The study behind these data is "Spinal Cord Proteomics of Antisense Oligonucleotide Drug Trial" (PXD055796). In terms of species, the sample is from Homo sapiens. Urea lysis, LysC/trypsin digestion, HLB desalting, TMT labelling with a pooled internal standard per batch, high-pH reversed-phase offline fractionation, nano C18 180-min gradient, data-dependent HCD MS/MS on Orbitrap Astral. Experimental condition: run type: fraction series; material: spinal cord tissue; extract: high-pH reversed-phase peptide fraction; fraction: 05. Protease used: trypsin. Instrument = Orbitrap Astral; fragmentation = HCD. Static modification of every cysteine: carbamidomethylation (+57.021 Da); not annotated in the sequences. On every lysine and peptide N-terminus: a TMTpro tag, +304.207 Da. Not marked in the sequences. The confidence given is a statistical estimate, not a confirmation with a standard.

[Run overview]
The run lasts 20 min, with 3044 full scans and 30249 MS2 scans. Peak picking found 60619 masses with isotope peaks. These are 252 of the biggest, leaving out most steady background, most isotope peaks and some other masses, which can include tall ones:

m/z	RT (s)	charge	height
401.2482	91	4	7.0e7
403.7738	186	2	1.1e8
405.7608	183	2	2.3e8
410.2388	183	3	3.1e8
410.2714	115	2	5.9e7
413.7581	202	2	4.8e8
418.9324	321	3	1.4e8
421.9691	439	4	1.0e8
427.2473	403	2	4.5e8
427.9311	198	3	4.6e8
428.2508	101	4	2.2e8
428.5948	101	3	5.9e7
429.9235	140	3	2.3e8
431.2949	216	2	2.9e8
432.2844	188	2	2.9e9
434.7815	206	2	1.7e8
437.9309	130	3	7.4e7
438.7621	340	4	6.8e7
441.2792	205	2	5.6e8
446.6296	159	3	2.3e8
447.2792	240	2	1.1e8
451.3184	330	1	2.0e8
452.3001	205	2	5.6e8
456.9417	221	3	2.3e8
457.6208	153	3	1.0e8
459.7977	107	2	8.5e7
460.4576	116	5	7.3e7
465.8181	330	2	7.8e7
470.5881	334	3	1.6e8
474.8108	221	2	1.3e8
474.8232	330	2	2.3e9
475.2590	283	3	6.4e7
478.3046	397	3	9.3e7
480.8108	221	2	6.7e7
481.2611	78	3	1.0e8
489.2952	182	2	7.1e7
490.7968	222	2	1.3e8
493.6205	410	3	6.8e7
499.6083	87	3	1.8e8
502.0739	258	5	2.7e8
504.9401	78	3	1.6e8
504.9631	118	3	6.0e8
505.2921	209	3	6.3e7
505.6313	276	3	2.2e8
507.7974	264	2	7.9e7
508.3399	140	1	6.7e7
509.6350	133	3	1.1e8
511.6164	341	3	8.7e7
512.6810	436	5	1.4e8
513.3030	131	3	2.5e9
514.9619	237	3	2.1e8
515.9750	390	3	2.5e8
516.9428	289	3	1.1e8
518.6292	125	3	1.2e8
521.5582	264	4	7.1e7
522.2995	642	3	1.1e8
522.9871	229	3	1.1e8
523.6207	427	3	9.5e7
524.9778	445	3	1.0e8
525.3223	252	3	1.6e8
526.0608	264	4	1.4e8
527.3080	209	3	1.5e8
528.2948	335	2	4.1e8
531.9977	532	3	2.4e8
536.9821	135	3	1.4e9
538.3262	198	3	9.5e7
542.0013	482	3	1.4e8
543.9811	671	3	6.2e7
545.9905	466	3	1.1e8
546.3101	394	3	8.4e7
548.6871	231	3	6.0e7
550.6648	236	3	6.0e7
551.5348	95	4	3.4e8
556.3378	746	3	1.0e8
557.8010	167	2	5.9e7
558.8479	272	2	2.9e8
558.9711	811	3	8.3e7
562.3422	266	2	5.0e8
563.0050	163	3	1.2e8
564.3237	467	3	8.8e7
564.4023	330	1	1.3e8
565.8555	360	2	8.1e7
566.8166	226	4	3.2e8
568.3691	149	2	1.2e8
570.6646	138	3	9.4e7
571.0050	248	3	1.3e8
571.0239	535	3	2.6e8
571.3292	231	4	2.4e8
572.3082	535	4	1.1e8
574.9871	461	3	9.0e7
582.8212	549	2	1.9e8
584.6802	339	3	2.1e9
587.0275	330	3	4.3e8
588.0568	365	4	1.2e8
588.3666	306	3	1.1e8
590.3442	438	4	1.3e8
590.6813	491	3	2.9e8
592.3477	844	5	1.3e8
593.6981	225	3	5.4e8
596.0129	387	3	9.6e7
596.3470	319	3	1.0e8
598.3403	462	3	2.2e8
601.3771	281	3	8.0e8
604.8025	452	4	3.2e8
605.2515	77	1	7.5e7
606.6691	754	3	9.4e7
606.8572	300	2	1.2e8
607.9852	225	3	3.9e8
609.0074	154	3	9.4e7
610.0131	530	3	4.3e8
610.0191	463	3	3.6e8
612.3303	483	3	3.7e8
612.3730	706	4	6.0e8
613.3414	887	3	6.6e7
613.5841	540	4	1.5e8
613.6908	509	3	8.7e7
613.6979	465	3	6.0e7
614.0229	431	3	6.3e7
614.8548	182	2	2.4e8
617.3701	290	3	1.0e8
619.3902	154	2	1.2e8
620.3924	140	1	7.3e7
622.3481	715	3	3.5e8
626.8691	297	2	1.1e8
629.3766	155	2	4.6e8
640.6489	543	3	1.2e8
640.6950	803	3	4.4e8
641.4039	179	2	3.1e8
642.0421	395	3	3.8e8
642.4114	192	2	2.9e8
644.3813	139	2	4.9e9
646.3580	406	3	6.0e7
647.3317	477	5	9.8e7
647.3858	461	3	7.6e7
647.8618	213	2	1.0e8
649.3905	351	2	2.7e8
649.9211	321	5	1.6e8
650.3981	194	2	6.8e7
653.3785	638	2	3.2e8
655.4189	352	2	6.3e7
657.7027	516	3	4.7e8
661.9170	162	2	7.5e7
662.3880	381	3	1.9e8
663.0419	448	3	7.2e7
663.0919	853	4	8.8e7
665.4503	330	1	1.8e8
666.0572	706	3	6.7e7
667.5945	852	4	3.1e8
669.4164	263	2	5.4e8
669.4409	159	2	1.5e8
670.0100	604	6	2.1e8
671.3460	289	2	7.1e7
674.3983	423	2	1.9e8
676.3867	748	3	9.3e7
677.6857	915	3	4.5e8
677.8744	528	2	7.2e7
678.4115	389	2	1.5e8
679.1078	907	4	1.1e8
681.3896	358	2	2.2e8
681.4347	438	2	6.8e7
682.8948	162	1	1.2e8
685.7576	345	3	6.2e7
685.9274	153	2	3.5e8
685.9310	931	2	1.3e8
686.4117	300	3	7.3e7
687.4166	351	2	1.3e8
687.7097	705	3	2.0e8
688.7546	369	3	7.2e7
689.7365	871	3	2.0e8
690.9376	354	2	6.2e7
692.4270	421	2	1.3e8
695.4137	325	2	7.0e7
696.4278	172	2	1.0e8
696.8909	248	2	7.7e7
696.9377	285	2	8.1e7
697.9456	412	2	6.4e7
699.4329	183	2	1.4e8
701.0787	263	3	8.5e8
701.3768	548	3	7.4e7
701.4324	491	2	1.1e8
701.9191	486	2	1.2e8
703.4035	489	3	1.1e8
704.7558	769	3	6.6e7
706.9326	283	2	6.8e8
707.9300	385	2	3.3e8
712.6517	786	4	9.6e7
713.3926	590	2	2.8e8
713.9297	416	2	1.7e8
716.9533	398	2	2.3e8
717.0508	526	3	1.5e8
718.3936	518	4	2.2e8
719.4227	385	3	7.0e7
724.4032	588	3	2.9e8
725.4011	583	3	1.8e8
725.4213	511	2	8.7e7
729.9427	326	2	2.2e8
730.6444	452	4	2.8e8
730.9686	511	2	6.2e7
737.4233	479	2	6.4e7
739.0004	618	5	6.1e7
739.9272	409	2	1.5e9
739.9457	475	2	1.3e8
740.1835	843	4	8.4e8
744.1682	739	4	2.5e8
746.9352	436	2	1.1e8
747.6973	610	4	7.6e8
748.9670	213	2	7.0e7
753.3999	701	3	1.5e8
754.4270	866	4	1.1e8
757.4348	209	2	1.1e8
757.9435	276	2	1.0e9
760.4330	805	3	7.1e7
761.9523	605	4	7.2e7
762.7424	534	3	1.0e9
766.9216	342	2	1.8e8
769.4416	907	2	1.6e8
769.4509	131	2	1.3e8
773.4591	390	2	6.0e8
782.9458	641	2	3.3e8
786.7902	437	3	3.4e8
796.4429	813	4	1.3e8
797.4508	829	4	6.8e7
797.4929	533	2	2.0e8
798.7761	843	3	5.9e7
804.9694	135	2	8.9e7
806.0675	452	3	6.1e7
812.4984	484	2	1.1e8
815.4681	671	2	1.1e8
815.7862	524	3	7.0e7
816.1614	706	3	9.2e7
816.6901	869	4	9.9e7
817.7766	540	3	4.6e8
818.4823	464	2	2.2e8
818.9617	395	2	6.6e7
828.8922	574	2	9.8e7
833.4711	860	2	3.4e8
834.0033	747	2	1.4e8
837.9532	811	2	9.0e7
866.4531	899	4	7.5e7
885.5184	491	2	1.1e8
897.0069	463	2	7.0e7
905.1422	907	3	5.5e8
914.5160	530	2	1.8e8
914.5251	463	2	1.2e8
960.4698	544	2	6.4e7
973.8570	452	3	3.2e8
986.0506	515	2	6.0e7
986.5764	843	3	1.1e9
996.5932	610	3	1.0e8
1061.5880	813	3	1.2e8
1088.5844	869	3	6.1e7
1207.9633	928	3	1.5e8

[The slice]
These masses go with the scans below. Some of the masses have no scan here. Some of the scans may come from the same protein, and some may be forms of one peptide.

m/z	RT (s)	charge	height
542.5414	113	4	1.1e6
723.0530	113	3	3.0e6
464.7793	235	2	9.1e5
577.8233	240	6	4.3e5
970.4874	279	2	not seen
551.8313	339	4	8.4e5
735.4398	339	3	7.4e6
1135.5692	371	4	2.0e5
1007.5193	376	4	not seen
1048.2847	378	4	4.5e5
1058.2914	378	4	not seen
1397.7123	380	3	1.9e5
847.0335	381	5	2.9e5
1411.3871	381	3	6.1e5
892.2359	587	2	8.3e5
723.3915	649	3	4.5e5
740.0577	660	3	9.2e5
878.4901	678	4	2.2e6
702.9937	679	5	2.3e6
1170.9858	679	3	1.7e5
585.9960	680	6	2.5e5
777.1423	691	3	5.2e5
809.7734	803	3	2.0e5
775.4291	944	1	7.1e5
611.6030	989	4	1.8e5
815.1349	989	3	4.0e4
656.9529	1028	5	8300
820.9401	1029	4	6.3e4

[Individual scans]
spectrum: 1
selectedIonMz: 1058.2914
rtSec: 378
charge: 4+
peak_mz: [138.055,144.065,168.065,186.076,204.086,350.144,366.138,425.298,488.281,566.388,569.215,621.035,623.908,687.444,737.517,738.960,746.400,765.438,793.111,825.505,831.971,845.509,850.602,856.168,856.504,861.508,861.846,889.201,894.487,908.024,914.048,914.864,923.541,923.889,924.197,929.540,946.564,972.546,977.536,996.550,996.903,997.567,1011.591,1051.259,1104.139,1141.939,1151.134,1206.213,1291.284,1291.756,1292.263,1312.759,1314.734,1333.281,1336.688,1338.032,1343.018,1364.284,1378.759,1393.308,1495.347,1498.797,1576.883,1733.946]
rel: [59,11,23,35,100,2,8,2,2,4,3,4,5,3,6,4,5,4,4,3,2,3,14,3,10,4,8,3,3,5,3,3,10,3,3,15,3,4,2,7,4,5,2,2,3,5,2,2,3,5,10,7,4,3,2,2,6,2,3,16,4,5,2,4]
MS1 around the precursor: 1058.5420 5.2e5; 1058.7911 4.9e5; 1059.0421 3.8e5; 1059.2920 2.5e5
Fragment ions: 765.44 [y4], 894.49 [y5], 737.52 [b1], 850.60 [b2], 566.39 [b5(2+)], 687.44 [b7(2+)], 977.54 [y6-H2O], 138.06 [HexNAc fragment oxonium], 144.07 [HexNAc fragment oxonium], 168.07 [HexNAc-2H2O oxonium], 186.08 [HexNAc-H2O oxonium], 204.09 [HexNAc oxonium], 366.14 [HexHexNAc oxonium], 861.51 [Y0(3+)], 996.90 [Y2(3+)], 1291.76 [Y0(2+)], 1393.31 [Y1(2+)], 861.85 [Y0(3+) iso1], 1292.26 [Y0(2+) iso1]
Peptide call: KIPAIN[Glycan:HexNAc5Hex3Fuc1]QTITEANEK - probable
Protein: Laminin subunit gamma-1 (LAMC1, P11047)

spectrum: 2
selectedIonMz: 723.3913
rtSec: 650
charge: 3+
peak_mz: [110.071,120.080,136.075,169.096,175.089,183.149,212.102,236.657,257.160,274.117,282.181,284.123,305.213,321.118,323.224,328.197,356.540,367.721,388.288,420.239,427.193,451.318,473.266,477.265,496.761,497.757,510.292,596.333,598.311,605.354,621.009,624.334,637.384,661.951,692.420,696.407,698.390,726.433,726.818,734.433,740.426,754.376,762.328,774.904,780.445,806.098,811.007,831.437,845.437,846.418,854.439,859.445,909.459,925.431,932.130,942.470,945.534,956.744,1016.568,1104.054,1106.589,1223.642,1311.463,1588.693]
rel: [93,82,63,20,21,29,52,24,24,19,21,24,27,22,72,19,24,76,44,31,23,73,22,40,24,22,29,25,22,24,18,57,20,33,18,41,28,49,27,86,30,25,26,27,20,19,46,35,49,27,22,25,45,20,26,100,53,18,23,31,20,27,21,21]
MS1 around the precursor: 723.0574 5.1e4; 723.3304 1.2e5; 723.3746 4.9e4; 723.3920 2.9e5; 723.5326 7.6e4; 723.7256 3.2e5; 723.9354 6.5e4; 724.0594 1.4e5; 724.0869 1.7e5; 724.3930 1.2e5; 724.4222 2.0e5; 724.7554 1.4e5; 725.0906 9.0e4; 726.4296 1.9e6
Fragment ions: 451.32 [y1], 637.38 [y3], 734.43 [y4], 367.72 [y4(2+)], 945.53 [y6], 473.27 [y6(2+)], 1016.57 [y7], 420.24 [b1], 477.27 [b2], 624.33 [b3], 942.47 [b6], 1223.64 [b9], 831.44 [y5-NH3], 605.35 [y9-NH3(2+)], 925.43 [b6-NH3], 596.33 [a3], 282.18 [int PLA], 284.12 [int PAD], 120.08 [Imm-F], 305.21 [cleaved tag]
Peptide call: DGFFGNPLAPNPADK - secure
Protein: Laminin subunit gamma-1 (LAMC1, P11047)

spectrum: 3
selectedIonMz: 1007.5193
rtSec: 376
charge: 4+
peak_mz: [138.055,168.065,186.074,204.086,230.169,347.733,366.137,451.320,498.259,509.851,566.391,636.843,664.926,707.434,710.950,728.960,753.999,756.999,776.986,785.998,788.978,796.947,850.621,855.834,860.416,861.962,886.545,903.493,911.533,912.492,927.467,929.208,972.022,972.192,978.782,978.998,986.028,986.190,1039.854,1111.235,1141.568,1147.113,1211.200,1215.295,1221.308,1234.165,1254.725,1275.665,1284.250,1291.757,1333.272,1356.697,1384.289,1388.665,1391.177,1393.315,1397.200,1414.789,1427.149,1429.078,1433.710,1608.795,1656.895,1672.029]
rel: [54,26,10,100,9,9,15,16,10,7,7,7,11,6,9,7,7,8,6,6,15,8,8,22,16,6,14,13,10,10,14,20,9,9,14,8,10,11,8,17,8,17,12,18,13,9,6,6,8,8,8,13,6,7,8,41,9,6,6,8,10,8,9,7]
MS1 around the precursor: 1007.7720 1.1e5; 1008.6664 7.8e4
Fragment ions: 451.32 [y1], 509.85 [b4(2+)], 566.39 [b5(2+)], 728.96 [b8-H2O(2+)], 786.00 [b9-NH3(2+)], 1672.03 [b10-NH3], 138.06 [HexNAc fragment oxonium], 168.07 [HexNAc-2H2O oxonium], 186.07 [HexNAc-H2O oxonium], 204.09 [HexNAc oxonium], 366.14 [HexHexNAc oxonium], 929.21 [Y1(3+)], 1291.76 [Y0(2+)], 1393.32 [Y1(2+)], 1656.90 [Y4(2+)]
Peptide call: KIPAINQTITEANEK, glycosylated (about 1445 Da of glycan, composition uncertain) - probable
Protein: Laminin subunit gamma-1 (LAMC1, P11047)

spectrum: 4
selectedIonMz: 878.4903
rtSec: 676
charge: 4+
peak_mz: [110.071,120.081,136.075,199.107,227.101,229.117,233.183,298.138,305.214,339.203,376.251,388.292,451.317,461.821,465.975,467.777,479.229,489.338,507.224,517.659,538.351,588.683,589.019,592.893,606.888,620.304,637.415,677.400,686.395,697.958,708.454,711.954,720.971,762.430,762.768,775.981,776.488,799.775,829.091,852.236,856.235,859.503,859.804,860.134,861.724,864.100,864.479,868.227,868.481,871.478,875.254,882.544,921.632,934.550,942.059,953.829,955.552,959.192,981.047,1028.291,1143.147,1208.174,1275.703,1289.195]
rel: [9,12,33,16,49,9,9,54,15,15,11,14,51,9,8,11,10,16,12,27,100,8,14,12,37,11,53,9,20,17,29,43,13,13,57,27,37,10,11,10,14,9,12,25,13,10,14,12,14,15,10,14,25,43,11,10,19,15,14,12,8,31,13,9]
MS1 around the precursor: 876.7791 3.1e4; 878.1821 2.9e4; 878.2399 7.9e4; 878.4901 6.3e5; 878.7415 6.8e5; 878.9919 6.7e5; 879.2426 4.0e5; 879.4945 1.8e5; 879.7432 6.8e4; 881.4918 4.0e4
Fragment ions: 451.32 [y1], 538.35 [y2], 637.42 [y3], 708.45 [y4], 934.55 [y6], 467.78 [y6(2+)], 864.10 [y20(3+)], 376.25 [b1], 489.34 [b2], 921.63 [b3], 606.89 [b6(2+)], 711.95 [b8(2+)], 775.98 [b9(2+)], 517.66 [b9(3+)], 955.55 [b12(2+)], 686.40 [b13(3+)], 1143.15 [b15(2+)], 762.43 [b15(3+)], 1289.20 [b17(2+)], 859.80 [b17(3+)], 199.11 [int PE-CO], 227.10 [int PE], 229.12 [int LD], 298.14 [int PEA], 339.20 [int PLQ], 507.22 [int PDFF], 620.30 [int PDFFL], 110.07 [Imm-H], 120.08 [Imm-F], 136.08 [Imm-Y], 305.21 [cleaved tag], 776.49 [b9(2+) iso1], 860.13 [b17(3+) iso1]
Peptide call: AIKPGHPLQPDFFLDEYPEAVSK - secure
Protein: Hydroxysteroid dehydrogenase-like protein 2 (HSDL2, Q6YN16)

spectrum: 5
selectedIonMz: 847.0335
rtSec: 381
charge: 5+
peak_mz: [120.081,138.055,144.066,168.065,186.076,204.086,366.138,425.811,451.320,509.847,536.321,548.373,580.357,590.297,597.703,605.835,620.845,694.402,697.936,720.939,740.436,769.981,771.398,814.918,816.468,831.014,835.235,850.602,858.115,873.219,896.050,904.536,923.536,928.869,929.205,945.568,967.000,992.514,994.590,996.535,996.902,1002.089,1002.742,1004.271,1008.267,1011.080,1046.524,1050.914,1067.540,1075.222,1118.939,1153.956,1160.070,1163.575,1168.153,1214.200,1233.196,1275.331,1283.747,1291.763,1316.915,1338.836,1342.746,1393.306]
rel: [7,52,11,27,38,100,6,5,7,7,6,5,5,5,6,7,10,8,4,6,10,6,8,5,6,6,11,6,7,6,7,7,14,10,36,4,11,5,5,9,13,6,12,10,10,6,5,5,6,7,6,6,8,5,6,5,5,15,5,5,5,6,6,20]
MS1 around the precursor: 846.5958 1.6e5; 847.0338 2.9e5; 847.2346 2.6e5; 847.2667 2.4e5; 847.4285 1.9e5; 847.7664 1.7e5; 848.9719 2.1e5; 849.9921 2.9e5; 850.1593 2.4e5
Fragment ions: 451.32 [y1], 580.36 [y2], 694.40 [y3], 850.60 [b2], 425.81 [b2(2+)], 509.85 [b4(2+)], 1002.09 [b13(2+)], 138.06 [HexNAc fragment oxonium], 144.07 [HexNAc fragment oxonium], 168.07 [HexNAc-2H2O oxonium], 186.08 [HexNAc-H2O oxonium], 204.09 [HexNAc oxonium], 366.14 [HexHexNAc oxonium], 929.21 [Y1(3+)], 996.90 [Y2(3+)], 1050.91 [Y3(3+)], 1291.76 [Y0(2+)], 1393.31 [Y1(2+)]
Peptide call: KIPAINQTITEANEK with an N-glycan of about 1648 Da, composition not settled, taking the precursor as the M+1 isotope peak - probable
Protein: Laminin subunit gamma-1 (LAMC1, P11047)

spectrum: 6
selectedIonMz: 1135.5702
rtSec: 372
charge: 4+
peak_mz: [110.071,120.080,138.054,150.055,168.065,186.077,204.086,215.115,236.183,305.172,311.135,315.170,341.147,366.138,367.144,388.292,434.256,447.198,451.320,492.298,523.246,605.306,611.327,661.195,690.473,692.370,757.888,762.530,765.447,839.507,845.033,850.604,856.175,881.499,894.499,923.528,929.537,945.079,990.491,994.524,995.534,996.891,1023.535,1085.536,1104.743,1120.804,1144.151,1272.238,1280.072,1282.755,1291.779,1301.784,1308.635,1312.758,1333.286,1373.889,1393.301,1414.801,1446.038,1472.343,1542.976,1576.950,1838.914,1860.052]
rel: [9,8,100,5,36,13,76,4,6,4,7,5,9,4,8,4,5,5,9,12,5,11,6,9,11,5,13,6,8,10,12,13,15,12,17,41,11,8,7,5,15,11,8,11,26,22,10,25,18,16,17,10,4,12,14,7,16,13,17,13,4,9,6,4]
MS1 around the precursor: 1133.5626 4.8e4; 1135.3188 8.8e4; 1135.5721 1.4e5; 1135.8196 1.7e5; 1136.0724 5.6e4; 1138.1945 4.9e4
Fragment ions: 451.32 [y1], 765.45 [y4], 894.50 [y5], 995.53 [y6], 923.53 [y14(2+)], 850.60 [b2], 1373.89 [b7], 845.03 [b10(2+)], 945.08 [b12(2+)], 138.05 [HexNAc fragment oxonium], 168.07 [HexNAc-2H2O oxonium], 186.08 [HexNAc-H2O oxonium], 204.09 [HexNAc oxonium], 366.14 [HexHexNAc oxonium], 996.89 [Y2(3+)], 1291.78 [Y0(2+)], 1393.30 [Y1(2+)]
Peptide call: KIPAINQTITEANEK plus an N-glycan near 1956 Da; its composition is open, taking the precursor as the M+1 isotope peak - probable
Protein: Laminin subunit gamma-1 (LAMC1, P11047)

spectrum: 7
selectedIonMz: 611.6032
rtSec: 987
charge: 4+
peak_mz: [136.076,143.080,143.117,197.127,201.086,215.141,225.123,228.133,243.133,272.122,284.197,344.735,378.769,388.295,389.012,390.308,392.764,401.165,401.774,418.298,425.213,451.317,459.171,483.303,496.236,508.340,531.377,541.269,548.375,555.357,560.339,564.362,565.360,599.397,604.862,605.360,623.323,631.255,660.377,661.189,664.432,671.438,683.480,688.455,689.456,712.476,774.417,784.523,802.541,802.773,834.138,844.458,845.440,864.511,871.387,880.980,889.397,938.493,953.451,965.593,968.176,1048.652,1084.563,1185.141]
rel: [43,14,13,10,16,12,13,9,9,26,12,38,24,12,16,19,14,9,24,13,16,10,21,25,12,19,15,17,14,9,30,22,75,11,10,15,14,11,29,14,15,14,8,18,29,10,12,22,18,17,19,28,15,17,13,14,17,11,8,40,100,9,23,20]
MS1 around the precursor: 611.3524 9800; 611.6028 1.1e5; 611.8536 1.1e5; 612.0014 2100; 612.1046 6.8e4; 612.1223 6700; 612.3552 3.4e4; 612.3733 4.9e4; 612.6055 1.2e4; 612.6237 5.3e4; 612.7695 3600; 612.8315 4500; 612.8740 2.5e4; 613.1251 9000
Fragment ions: 451.32 [y1], 508.34 [y2], 565.36 [y3], 664.43 [y4], 864.51 [y6], 418.30 [b1], 531.38 [b2], 689.46 [b4], 802.54 [b5], 965.59 [b6], 671.44 [b4-H2O], 784.52 [b5-H2O], 1048.65 [b7-H2O], 390.31 [a1], 228.13 [int AVG], 272.12 [int AAE], 401.17 [int AAEE], 136.08 [Imm-Y]
Peptide call: LLGTIYTAAEEIEAVGGK - secure
Protein: Hydroxysteroid dehydrogenase-like protein 2 (HSDL2, Q6YN16)

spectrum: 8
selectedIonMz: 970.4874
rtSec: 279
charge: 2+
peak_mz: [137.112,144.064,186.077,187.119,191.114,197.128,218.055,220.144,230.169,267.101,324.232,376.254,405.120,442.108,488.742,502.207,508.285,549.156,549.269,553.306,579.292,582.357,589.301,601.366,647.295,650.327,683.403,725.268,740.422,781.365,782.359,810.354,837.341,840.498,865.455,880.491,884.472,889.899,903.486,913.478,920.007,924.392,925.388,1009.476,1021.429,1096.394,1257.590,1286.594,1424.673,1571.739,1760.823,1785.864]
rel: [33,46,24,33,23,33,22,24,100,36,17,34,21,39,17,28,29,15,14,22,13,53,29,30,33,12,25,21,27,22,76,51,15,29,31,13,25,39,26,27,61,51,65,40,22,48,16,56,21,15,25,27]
Fragment ions: 582.36 [y2], 683.40 [y3], 740.42 [y4], 903.49 [y5], 376.25 [b1], 650.33 [b3], 810.35 [b4], 924.39 [b5], 508.29 [a2], 782.36 [a4]
Peptide call: ACNCNLYGTMK - secure
Protein: Laminin subunit gamma-1 (LAMC1, P11047)

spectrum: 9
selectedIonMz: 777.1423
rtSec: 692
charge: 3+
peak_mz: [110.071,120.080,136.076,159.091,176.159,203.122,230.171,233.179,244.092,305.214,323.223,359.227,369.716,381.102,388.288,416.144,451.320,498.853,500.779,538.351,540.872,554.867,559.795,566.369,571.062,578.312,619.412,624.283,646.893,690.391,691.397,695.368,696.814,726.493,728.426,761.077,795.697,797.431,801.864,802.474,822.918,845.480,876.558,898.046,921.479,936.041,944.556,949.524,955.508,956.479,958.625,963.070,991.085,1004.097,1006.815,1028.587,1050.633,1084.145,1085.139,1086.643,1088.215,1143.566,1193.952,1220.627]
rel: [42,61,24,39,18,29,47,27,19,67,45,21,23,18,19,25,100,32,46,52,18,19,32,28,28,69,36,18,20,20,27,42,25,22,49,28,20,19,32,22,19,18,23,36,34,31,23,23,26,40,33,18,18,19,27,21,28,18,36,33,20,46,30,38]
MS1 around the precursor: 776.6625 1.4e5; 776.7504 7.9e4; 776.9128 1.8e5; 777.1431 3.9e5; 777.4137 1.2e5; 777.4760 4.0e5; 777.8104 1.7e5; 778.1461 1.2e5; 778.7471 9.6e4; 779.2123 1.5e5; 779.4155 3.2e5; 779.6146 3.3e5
Fragment ions: 451.32 [y1], 498.85 [y3(2+)], 876.56 [y10(2+)], 578.31 [b3], 691.40 [b4], 921.48 [b6], 1220.63 [b9], 305.21 [cleaved tag]
Peptide call: SADIETIGEILKK - secure
Protein: Isoform 3 of Heterogeneous nuclear ribonucleoprotein K (HNRNPK, P61978-3) (or a close relative)

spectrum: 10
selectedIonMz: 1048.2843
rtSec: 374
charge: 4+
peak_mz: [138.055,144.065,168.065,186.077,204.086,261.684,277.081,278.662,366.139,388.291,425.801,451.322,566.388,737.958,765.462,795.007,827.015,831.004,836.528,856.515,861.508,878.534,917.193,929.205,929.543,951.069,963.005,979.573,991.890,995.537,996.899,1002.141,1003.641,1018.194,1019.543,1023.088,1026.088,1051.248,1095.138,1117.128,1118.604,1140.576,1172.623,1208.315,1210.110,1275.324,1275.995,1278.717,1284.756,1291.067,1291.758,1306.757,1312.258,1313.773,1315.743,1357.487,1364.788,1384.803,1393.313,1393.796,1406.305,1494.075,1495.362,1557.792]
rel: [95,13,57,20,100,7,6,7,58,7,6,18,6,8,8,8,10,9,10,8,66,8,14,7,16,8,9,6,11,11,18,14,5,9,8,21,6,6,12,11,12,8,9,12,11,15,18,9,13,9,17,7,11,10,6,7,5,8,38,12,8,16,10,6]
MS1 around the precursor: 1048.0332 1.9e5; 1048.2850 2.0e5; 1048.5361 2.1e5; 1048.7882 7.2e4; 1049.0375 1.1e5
Fragment ions: 451.32 [y1], 995.54 [y6], 425.80 [b2(2+)], 566.39 [b5(2+)], 737.96 [b8(2+)], 836.53 [b10-NH3(2+)], 138.06 [HexNAc fragment oxonium], 144.07 [HexNAc fragment oxonium], 168.07 [HexNAc-2H2O oxonium], 186.08 [HexNAc-H2O oxonium], 204.09 [HexNAc oxonium], 366.14 [HexHexNAc oxonium], 861.51 [Y0(3+)], 929.21 [Y1(3+)], 996.90 [Y2(3+)], 1291.76 [Y0(2+)], 1393.31 [Y1(2+)], 929.54 [Y1(3+) iso1]
Peptide call: KIPAIN[Glycan:HexNAc4Hex4Fuc1]QTITEANEK with an M+1 precursor - probable
Protein: Laminin subunit gamma-1 (LAMC1, P11047)

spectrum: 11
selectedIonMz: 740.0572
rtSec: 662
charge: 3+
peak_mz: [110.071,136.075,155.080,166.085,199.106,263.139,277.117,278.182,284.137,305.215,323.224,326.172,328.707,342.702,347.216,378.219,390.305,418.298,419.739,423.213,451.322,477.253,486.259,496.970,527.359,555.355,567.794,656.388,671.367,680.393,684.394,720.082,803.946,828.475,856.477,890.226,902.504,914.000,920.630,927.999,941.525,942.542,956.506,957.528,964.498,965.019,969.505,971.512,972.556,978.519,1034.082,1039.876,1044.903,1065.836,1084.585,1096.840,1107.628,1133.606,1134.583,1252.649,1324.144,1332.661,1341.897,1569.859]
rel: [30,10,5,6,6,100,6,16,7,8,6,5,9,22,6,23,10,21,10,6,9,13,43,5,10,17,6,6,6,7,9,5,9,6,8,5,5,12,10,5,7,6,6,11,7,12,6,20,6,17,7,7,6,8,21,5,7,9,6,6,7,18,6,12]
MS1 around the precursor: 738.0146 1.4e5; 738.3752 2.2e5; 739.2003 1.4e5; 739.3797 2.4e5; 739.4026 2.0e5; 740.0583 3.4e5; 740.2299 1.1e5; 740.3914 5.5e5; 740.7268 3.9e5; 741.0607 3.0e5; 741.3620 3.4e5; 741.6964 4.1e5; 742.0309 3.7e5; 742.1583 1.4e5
Fragment ions: 166.09 [y1], 263.14 [y2], 1084.59 [y9], 418.30 [b1], 555.36 [b2], 278.18 [b2(2+)], 684.39 [b3], 342.70 [b3(2+)], 378.22 [b4(2+)], 856.48 [b5], 971.51 [b6], 486.26 [b6(2+)], 1134.58 [b7], 567.79 [b7(2+)], 928.00 [b13(2+)], 978.52 [b14(2+)], 419.74 [b5-H2O(2+)], 477.25 [b6-H2O(2+)], 969.51 [b14-H2O(2+)], 390.31 [a1], 527.36 [a2], 199.11 [int TP], 284.14 [int PW], 110.07 [Imm-H], 136.08 [Imm-Y], 305.22 [cleaved tag]
Peptide call: LHEATDYPWRPALTPF - secure
Protein: Laminin subunit gamma-1 (LAMC1, P11047)

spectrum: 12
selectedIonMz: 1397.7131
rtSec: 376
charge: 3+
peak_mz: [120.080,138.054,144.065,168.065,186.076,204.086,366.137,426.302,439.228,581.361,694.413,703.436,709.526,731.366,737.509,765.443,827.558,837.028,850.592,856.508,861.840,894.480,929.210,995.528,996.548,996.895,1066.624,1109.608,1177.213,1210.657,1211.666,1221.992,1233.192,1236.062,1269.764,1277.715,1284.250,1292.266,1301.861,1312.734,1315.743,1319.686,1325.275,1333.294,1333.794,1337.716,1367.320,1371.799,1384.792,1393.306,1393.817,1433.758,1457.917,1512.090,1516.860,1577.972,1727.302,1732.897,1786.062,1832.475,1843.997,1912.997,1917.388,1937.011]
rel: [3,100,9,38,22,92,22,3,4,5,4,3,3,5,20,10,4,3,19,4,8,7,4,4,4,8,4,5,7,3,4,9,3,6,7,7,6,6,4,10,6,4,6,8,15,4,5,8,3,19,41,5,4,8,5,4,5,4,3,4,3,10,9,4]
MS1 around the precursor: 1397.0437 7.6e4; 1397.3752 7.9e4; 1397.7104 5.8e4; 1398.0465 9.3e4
Fragment ions: 694.41 [y3], 765.44 [y4], 894.48 [y5], 995.53 [y6], 1337.72 [y9], 737.51 [b1], 850.59 [b2], 1066.62 [b14(2+)], 439.23 [y5-NH3(2+)], 1319.69 [y9-H2O], 1433.76 [y10-H2O], 1457.92 [b8-NH3], 709.53 [a1], 138.05 [HexNAc fragment oxonium], 144.07 [HexNAc fragment oxonium], 168.07 [HexNAc-2H2O oxonium], 186.08 [HexNAc-H2O oxonium], 204.09 [HexNAc oxonium], 366.14 [HexHexNAc oxonium], 929.21 [Y1(3+)], 996.90 [Y2(3+)], 1393.31 [Y1(2+)], 1393.82 [Y1(2+) iso1]
Peptide call: KIPAINQTITEANEK plus an N-glycan near 1607 Da; its composition is open, taking the precursor as the M+2 isotope peak - probable
Protein: Laminin subunit gamma-1 (LAMC1, P11047)

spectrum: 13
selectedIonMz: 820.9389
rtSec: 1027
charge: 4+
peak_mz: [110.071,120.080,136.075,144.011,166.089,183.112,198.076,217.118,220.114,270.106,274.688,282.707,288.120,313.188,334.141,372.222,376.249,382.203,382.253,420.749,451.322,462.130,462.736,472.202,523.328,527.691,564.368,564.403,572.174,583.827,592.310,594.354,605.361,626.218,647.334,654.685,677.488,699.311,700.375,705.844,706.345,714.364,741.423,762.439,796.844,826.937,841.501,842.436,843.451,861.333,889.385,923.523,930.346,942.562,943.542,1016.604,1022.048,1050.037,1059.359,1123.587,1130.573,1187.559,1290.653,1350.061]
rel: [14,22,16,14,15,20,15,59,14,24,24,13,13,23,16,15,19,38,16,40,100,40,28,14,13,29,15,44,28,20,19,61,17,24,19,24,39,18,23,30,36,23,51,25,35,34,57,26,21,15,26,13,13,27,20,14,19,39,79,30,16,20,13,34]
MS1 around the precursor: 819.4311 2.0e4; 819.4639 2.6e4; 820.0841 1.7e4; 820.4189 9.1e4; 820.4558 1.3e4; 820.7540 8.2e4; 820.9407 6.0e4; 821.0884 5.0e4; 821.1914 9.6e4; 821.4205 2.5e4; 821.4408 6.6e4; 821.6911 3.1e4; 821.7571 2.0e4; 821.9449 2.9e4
Fragment ions: 451.32 [y1], 564.40 [y2], 282.71 [y2(2+)], 677.49 [y3], 376.25 [b1], 523.33 [b2], 594.35 [b3], 741.42 [b4], 923.52 [b6-H2O], 313.19 [int QIA], 334.14 [int FAD], 462.13 [int CGED], 472.20 [int DDQI], 120.08 [Imm-F]
Peptide call: AFAFVTFADDQIAQSLCGEDLIIK - probable
Protein: TAR DNA-binding protein 43 (TARDBP, Q13148)

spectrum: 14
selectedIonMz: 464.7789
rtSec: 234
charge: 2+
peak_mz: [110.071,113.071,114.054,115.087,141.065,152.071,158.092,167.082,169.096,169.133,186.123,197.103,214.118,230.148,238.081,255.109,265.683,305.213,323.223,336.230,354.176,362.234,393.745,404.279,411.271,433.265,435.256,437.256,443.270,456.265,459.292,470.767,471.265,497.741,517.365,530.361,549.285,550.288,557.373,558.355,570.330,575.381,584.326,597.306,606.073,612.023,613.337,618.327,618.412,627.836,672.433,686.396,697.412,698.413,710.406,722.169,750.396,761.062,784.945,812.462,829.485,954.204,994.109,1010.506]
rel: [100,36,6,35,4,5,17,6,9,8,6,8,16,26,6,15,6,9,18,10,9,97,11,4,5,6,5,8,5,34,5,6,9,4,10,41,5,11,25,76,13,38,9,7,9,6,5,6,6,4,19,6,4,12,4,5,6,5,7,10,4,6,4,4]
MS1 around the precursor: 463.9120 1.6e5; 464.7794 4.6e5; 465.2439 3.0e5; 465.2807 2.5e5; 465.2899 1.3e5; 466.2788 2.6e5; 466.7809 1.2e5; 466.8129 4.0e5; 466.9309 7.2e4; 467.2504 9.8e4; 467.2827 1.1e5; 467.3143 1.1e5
Fragment ions: no assignments
Peptide call: unknown

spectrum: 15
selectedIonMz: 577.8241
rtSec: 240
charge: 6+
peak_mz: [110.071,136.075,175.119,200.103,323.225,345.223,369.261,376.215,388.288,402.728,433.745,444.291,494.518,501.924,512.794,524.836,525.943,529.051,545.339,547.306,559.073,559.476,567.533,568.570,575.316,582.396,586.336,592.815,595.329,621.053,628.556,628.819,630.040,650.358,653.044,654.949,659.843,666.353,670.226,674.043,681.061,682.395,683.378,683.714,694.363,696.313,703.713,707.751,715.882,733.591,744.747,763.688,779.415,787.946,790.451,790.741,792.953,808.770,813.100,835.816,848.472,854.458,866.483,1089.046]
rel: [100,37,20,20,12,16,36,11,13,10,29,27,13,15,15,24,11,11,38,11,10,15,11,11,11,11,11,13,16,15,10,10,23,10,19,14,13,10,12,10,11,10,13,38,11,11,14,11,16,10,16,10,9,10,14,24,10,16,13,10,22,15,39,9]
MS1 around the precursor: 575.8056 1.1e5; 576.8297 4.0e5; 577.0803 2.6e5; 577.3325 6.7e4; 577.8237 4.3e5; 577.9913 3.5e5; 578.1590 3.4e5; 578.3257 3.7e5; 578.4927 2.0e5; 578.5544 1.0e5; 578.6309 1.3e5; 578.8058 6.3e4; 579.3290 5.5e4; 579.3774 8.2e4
Fragment ions: 175.12 [y1], 345.22 [y3], 444.29 [y4], 545.34 [y5], 682.40 [y6], 866.48 [y8], 433.75 [y8(2+)], 547.31 [y10(2+)], 369.26 [b1(2+)], 524.84 [b4(2+)], 630.04 [b8(3+)], 683.38 [b9(3+)], 790.45 [b12(3+)], 376.22 [y7-H2O(2+)], 848.47 [y8-H2O], 200.10 [int AQ], 110.07 [Imm-H], 136.08 [Imm-Y]
Peptide call: KPVDEYKDCHLAQVPSHTVVAR - secure
Protein: Serotransferrin (TF, P02787)

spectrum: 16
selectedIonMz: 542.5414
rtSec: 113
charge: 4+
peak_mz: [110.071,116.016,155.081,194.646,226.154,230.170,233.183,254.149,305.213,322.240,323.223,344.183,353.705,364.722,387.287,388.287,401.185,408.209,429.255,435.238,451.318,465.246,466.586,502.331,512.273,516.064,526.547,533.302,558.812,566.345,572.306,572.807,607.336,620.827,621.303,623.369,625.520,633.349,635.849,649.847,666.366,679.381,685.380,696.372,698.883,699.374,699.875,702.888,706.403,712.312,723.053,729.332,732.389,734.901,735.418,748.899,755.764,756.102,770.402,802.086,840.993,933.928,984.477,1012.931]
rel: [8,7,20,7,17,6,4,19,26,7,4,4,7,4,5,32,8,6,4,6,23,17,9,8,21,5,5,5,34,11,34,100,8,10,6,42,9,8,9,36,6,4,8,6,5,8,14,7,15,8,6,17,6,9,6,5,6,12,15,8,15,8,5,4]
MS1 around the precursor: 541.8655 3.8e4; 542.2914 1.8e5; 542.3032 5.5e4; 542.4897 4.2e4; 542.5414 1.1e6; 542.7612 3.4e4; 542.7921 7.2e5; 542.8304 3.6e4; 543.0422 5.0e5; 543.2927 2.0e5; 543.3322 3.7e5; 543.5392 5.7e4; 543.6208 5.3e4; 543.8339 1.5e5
Fragment ions: 451.32 [y1], 566.35 [y2], 623.37 [y3], 770.40 [y4], 435.24 [y5(2+)], 512.27 [y7(2+)], 465.25 [b1], 712.31 [b3], 572.81 [b4(2+)], 649.85 [b6(2+)], 699.37 [b7(2+)], 706.40 [y4-CH4SO], 723.05 [parent(3+)], 254.15 [int PGV], 401.19 [int PGVM[Oxidation]], 305.21 [cleaved tag]
Peptide call: CSCKPGVM[Oxidation]GDK - secure
Protein: Laminin subunit gamma-1 (LAMC1, P11047)

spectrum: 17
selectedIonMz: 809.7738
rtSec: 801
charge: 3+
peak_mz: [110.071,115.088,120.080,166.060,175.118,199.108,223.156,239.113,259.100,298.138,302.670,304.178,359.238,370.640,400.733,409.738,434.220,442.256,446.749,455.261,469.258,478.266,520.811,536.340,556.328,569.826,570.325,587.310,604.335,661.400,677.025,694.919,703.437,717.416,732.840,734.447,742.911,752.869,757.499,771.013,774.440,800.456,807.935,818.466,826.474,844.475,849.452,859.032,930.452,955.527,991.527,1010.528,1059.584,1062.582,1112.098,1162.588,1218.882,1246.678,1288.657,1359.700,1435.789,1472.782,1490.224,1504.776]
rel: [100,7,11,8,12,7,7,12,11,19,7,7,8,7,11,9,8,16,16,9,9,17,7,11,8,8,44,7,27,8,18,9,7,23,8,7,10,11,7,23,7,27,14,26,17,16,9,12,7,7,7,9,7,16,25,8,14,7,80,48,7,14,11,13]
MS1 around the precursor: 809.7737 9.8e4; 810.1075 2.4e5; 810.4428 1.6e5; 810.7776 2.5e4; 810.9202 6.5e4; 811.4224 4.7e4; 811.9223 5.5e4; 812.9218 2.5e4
Fragment ions: 175.12 [y1], 359.24 [y3], 991.53 [y8], 1288.66 [y11], 1359.70 [y12], 1472.78 [y13], 604.34 [b3], 717.42 [b4], 818.47 [b5], 955.53 [b6], 478.27 [b6(2+)], 570.33 [b8(2+)], 587.31 [b3-NH3], 800.46 [b5-H2O], 469.26 [b6-H2O(2+)], 239.11 [int TH], 298.14 [int APE], 110.07 [Imm-H], 120.08 [Imm-F]
Peptide call: GNQLTHLAPEAFWGLEALR - secure
Protein: TLR4 interactor with leucine rich repeats (TRIL, Q7L0X0)

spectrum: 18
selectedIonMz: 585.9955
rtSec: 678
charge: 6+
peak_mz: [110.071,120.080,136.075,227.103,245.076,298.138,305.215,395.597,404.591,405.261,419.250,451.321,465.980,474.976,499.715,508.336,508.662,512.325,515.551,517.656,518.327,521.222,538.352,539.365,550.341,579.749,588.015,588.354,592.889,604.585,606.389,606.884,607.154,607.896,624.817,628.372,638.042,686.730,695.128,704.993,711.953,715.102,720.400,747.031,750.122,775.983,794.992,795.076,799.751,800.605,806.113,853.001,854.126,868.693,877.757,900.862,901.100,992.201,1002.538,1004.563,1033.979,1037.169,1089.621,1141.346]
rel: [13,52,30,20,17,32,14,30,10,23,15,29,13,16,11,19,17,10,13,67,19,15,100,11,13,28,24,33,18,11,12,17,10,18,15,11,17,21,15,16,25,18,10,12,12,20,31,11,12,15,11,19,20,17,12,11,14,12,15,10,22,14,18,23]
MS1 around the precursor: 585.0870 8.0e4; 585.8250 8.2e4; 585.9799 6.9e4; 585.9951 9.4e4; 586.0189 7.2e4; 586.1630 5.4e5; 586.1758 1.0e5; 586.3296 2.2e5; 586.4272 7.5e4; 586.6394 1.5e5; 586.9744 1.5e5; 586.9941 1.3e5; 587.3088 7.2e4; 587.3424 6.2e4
The same neutral mass as scan 4, at another charge and at about the same time. Shared peaks include scan 4's b6(2+), b8(2+), b9(2+), b9(3+), y1 and y2.
Fragment ions: 451.32 [y1], 538.35 [y2], 419.25 [y5(2+)], 606.88 [b6(2+)], 711.95 [b8(2+)], 474.98 [b8(3+)], 775.98 [b9(2+)], 517.66 [b9(3+)], 588.35 [b11(3+)], 298.14 [int PEA], 521.22 [int LDEY], 110.07 [Imm-H], 120.08 [Imm-F], 136.08 [Imm-Y], 305.22 [cleaved tag]
Peptide call: AIKPGHPLQPDFFLDEYPEAVSK - uncertain
Protein: Hydroxysteroid dehydrogenase-like protein 2 (HSDL2, Q6YN16), if the peptide is right

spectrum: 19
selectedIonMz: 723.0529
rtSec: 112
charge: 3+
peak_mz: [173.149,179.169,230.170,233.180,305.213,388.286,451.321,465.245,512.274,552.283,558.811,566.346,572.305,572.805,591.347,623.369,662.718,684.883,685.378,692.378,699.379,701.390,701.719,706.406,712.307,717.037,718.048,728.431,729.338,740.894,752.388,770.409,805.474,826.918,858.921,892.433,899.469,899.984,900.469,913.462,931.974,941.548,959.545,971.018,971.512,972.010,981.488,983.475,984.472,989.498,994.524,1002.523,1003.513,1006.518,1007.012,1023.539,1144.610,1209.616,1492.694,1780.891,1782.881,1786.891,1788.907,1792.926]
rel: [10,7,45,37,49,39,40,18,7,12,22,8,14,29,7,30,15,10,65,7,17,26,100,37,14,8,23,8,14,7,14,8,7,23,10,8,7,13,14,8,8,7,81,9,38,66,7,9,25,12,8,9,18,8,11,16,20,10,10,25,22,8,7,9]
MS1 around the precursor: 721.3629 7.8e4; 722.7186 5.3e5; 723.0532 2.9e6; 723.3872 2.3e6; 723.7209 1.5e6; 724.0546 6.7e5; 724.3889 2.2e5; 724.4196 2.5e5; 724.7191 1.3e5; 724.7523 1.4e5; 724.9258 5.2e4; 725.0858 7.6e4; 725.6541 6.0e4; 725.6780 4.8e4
Same neutral mass as scan 16, at another charge and at about the same time. Recurring here: that scan's b3, b4(2+), b7(2+), y1, y2, y3, y4 and y7(2+).
Fragment ions: 451.32 [y1], 566.35 [y2], 623.37 [y3], 770.41 [y4], 1023.54 [y7], 512.27 [y7(2+)], 728.43 [y8(2+)], 465.25 [b1], 552.28 [b2], 712.31 [b3], 1144.61 [b4], 572.81 [b4(2+)], 699.38 [b7(2+)], 858.92 [b10(2+)], 706.41 [y4-CH4SO], 752.39 [y4-H2O], 805.47 [y5-CH4SO], 959.55 [y7-CH4SO], 1006.52 [y7-NH3], 701.72 [parent-CH4SO(3+)], 305.21 [cleaved tag]
Peptide call: CSCKPGVM[Oxidation]GDK - secure
Protein: Laminin subunit gamma-1 (LAMC1, P11047)

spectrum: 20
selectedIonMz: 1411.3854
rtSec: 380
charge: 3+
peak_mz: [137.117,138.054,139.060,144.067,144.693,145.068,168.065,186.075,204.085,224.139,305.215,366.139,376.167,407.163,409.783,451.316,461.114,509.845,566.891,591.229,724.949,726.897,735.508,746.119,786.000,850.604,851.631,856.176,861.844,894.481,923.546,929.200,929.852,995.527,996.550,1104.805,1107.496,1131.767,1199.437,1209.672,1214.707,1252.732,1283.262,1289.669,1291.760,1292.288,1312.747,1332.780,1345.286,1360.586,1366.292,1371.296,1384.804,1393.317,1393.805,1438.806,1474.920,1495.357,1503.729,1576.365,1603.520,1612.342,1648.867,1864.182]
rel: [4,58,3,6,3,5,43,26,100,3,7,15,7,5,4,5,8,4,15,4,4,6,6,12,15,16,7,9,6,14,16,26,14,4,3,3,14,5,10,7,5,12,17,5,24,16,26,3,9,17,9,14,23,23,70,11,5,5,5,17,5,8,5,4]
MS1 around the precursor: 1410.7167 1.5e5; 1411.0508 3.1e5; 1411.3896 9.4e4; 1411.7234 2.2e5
Fragment ions: 451.32 [y1], 894.48 [y5], 995.53 [y6], 1209.67 [y8], 850.60 [b2], 509.85 [b4(2+)], 1131.77 [b5], 1474.92 [b8], 786.00 [b9-NH3(2+)], 138.05 [HexNAc fragment oxonium], 144.07 [HexNAc fragment oxonium], 168.07 [HexNAc-2H2O oxonium], 186.08 [HexNAc-H2O oxonium], 204.09 [HexNAc oxonium], 366.14 [HexHexNAc oxonium], 929.20 [Y1(3+)], 1291.76 [Y0(2+)], 1393.32 [Y1(2+)], 305.22 [cleaved tag]
Peptide call: KIPAINQTITEANEK with an N-glycan of about 1648 Da, composition not settled, taking the precursor as the M+2 isotope peak - probable
Protein: Laminin subunit gamma-1 (LAMC1, P11047)

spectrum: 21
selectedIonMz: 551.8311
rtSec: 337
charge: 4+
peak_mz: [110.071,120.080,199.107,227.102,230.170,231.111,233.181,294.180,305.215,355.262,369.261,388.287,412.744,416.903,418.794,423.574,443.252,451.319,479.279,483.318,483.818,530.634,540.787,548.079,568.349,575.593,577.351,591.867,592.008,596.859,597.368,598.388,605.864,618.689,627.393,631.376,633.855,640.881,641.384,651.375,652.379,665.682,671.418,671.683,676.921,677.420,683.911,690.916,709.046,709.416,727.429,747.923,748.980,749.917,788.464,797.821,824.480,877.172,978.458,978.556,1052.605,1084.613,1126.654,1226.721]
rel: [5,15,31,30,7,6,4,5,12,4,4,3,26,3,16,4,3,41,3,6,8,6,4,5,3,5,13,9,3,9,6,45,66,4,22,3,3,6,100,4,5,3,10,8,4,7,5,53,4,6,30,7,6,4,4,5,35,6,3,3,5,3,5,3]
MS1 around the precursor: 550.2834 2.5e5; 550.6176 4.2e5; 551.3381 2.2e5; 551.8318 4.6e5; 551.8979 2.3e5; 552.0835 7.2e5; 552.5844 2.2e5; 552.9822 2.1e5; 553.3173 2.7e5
Fragment ions: 451.32 [y1], 598.39 [y2], 727.43 [y3], 824.48 [y4], 412.74 [y4(2+)], 369.26 [b1(2+)], 418.79 [b2(2+)], 483.32 [b3(2+)], 577.35 [b5(2+)], 605.86 [b6(2+)], 641.38 [b7(2+)], 690.92 [b8(2+)], 709.42 [y3-H2O], 568.35 [b5-H2O(2+)], 596.86 [b6-H2O(2+)], 199.11 [int PE-CO], 227.10 [int PE], 120.08 [Imm-F], 305.22 [cleaved tag]
Peptide call: KVESTGAVPEFK - secure
Protein: Hydroxysteroid dehydrogenase-like protein 2 (HSDL2, Q6YN16)

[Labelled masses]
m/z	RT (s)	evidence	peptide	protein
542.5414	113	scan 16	CSCKPGVM[Oxidation]GDK	LAMC1
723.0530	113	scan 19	CSCKPGVM[Oxidation]GDK	LAMC1
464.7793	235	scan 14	no label	-
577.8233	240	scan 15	KPVDEYKDCHLAQVPSHTVVAR	TF
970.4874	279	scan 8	ACNCNLYGTMK	LAMC1
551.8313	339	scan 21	KVESTGAVPEFK	HSDL2
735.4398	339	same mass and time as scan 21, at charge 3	KVESTGAVPEFK	HSDL2
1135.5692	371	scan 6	KIPAINQTITEANEK with an N-glycan of about 1956 Da, composition not settled, taking the precursor as the M+1 isotope peak	LAMC1
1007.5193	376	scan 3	KIPAINQTITEANEK carrying about 1445 Da of N-glycan of unsettled composition	LAMC1
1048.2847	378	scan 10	KIPAIN[Glycan:HexNAc4Hex4Fuc1]QTITEANEK with an M+1 precursor	LAMC1
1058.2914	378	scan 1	KIPAIN[Glycan:HexNAc5Hex3Fuc1]QTITEANEK	LAMC1
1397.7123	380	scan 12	KIPAINQTITEANEK, glycosylated (about 1607 Da of glycan, composition uncertain), taking the precursor as the M+2 isotope peak	LAMC1
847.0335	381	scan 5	KIPAINQTITEANEK plus an N-glycan near 1648 Da; its composition is open, taking the precursor as the M+1 isotope peak	LAMC1
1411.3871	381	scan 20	KIPAINQTITEANEK carrying about 1648 Da of N-glycan of unsettled composition, taking the precursor as the M+2 isotope peak	LAMC1
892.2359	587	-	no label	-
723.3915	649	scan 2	DGFFGNPLAPNPADK	LAMC1
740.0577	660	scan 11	LHEATDYPWRPALTPF	LAMC1
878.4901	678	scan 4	AIKPGHPLQPDFFLDEYPEAVSK	HSDL2
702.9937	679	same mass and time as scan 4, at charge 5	AIKPGHPLQPDFFLDEYPEAVSK	HSDL2
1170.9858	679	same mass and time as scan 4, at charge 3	AIKPGHPLQPDFFLDEYPEAVSK	HSDL2
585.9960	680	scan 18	AIKPGHPLQPDFFLDEYPEAVSK (uncertain)	HSDL2, if the peptide is right
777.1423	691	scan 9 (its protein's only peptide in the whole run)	SADIETIGEILKK	HNRNPK (or a close relative) (rests on one peptide)
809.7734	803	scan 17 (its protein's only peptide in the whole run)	GNQLTHLAPEAFWGLEALR	TRIL (rests on one peptide)
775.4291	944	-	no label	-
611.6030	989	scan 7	LLGTIYTAAEEIEAVGGK	HSDL2
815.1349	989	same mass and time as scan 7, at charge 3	LLGTIYTAAEEIEAVGGK	HSDL2
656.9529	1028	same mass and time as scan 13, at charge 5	AFAFVTFADDQIAQSLCGEDLIIK	TARDBP
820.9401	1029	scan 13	AFAFVTFADDQIAQSLCGEDLIIK	TARDBP

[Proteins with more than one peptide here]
- Scans 1, 2, 3, 5, 6, 8, 10, 11, 12, 16, 19 and 20: 5 peptides of Laminin subunit gamma-1 (LAMC1, P11047). These scans cover residues 416-426, 627-642, 866-880, 883-893 and 1390-1404 of its 1609 residues.
- Scans 4, 7 and 21: 3 peptides of Hydroxysteroid dehydrogenase-like protein 2 (HSDL2, Q6YN16). These scans cover residues 50-67 and 261-295 of its 418 residues. Scan 18 may belong here too.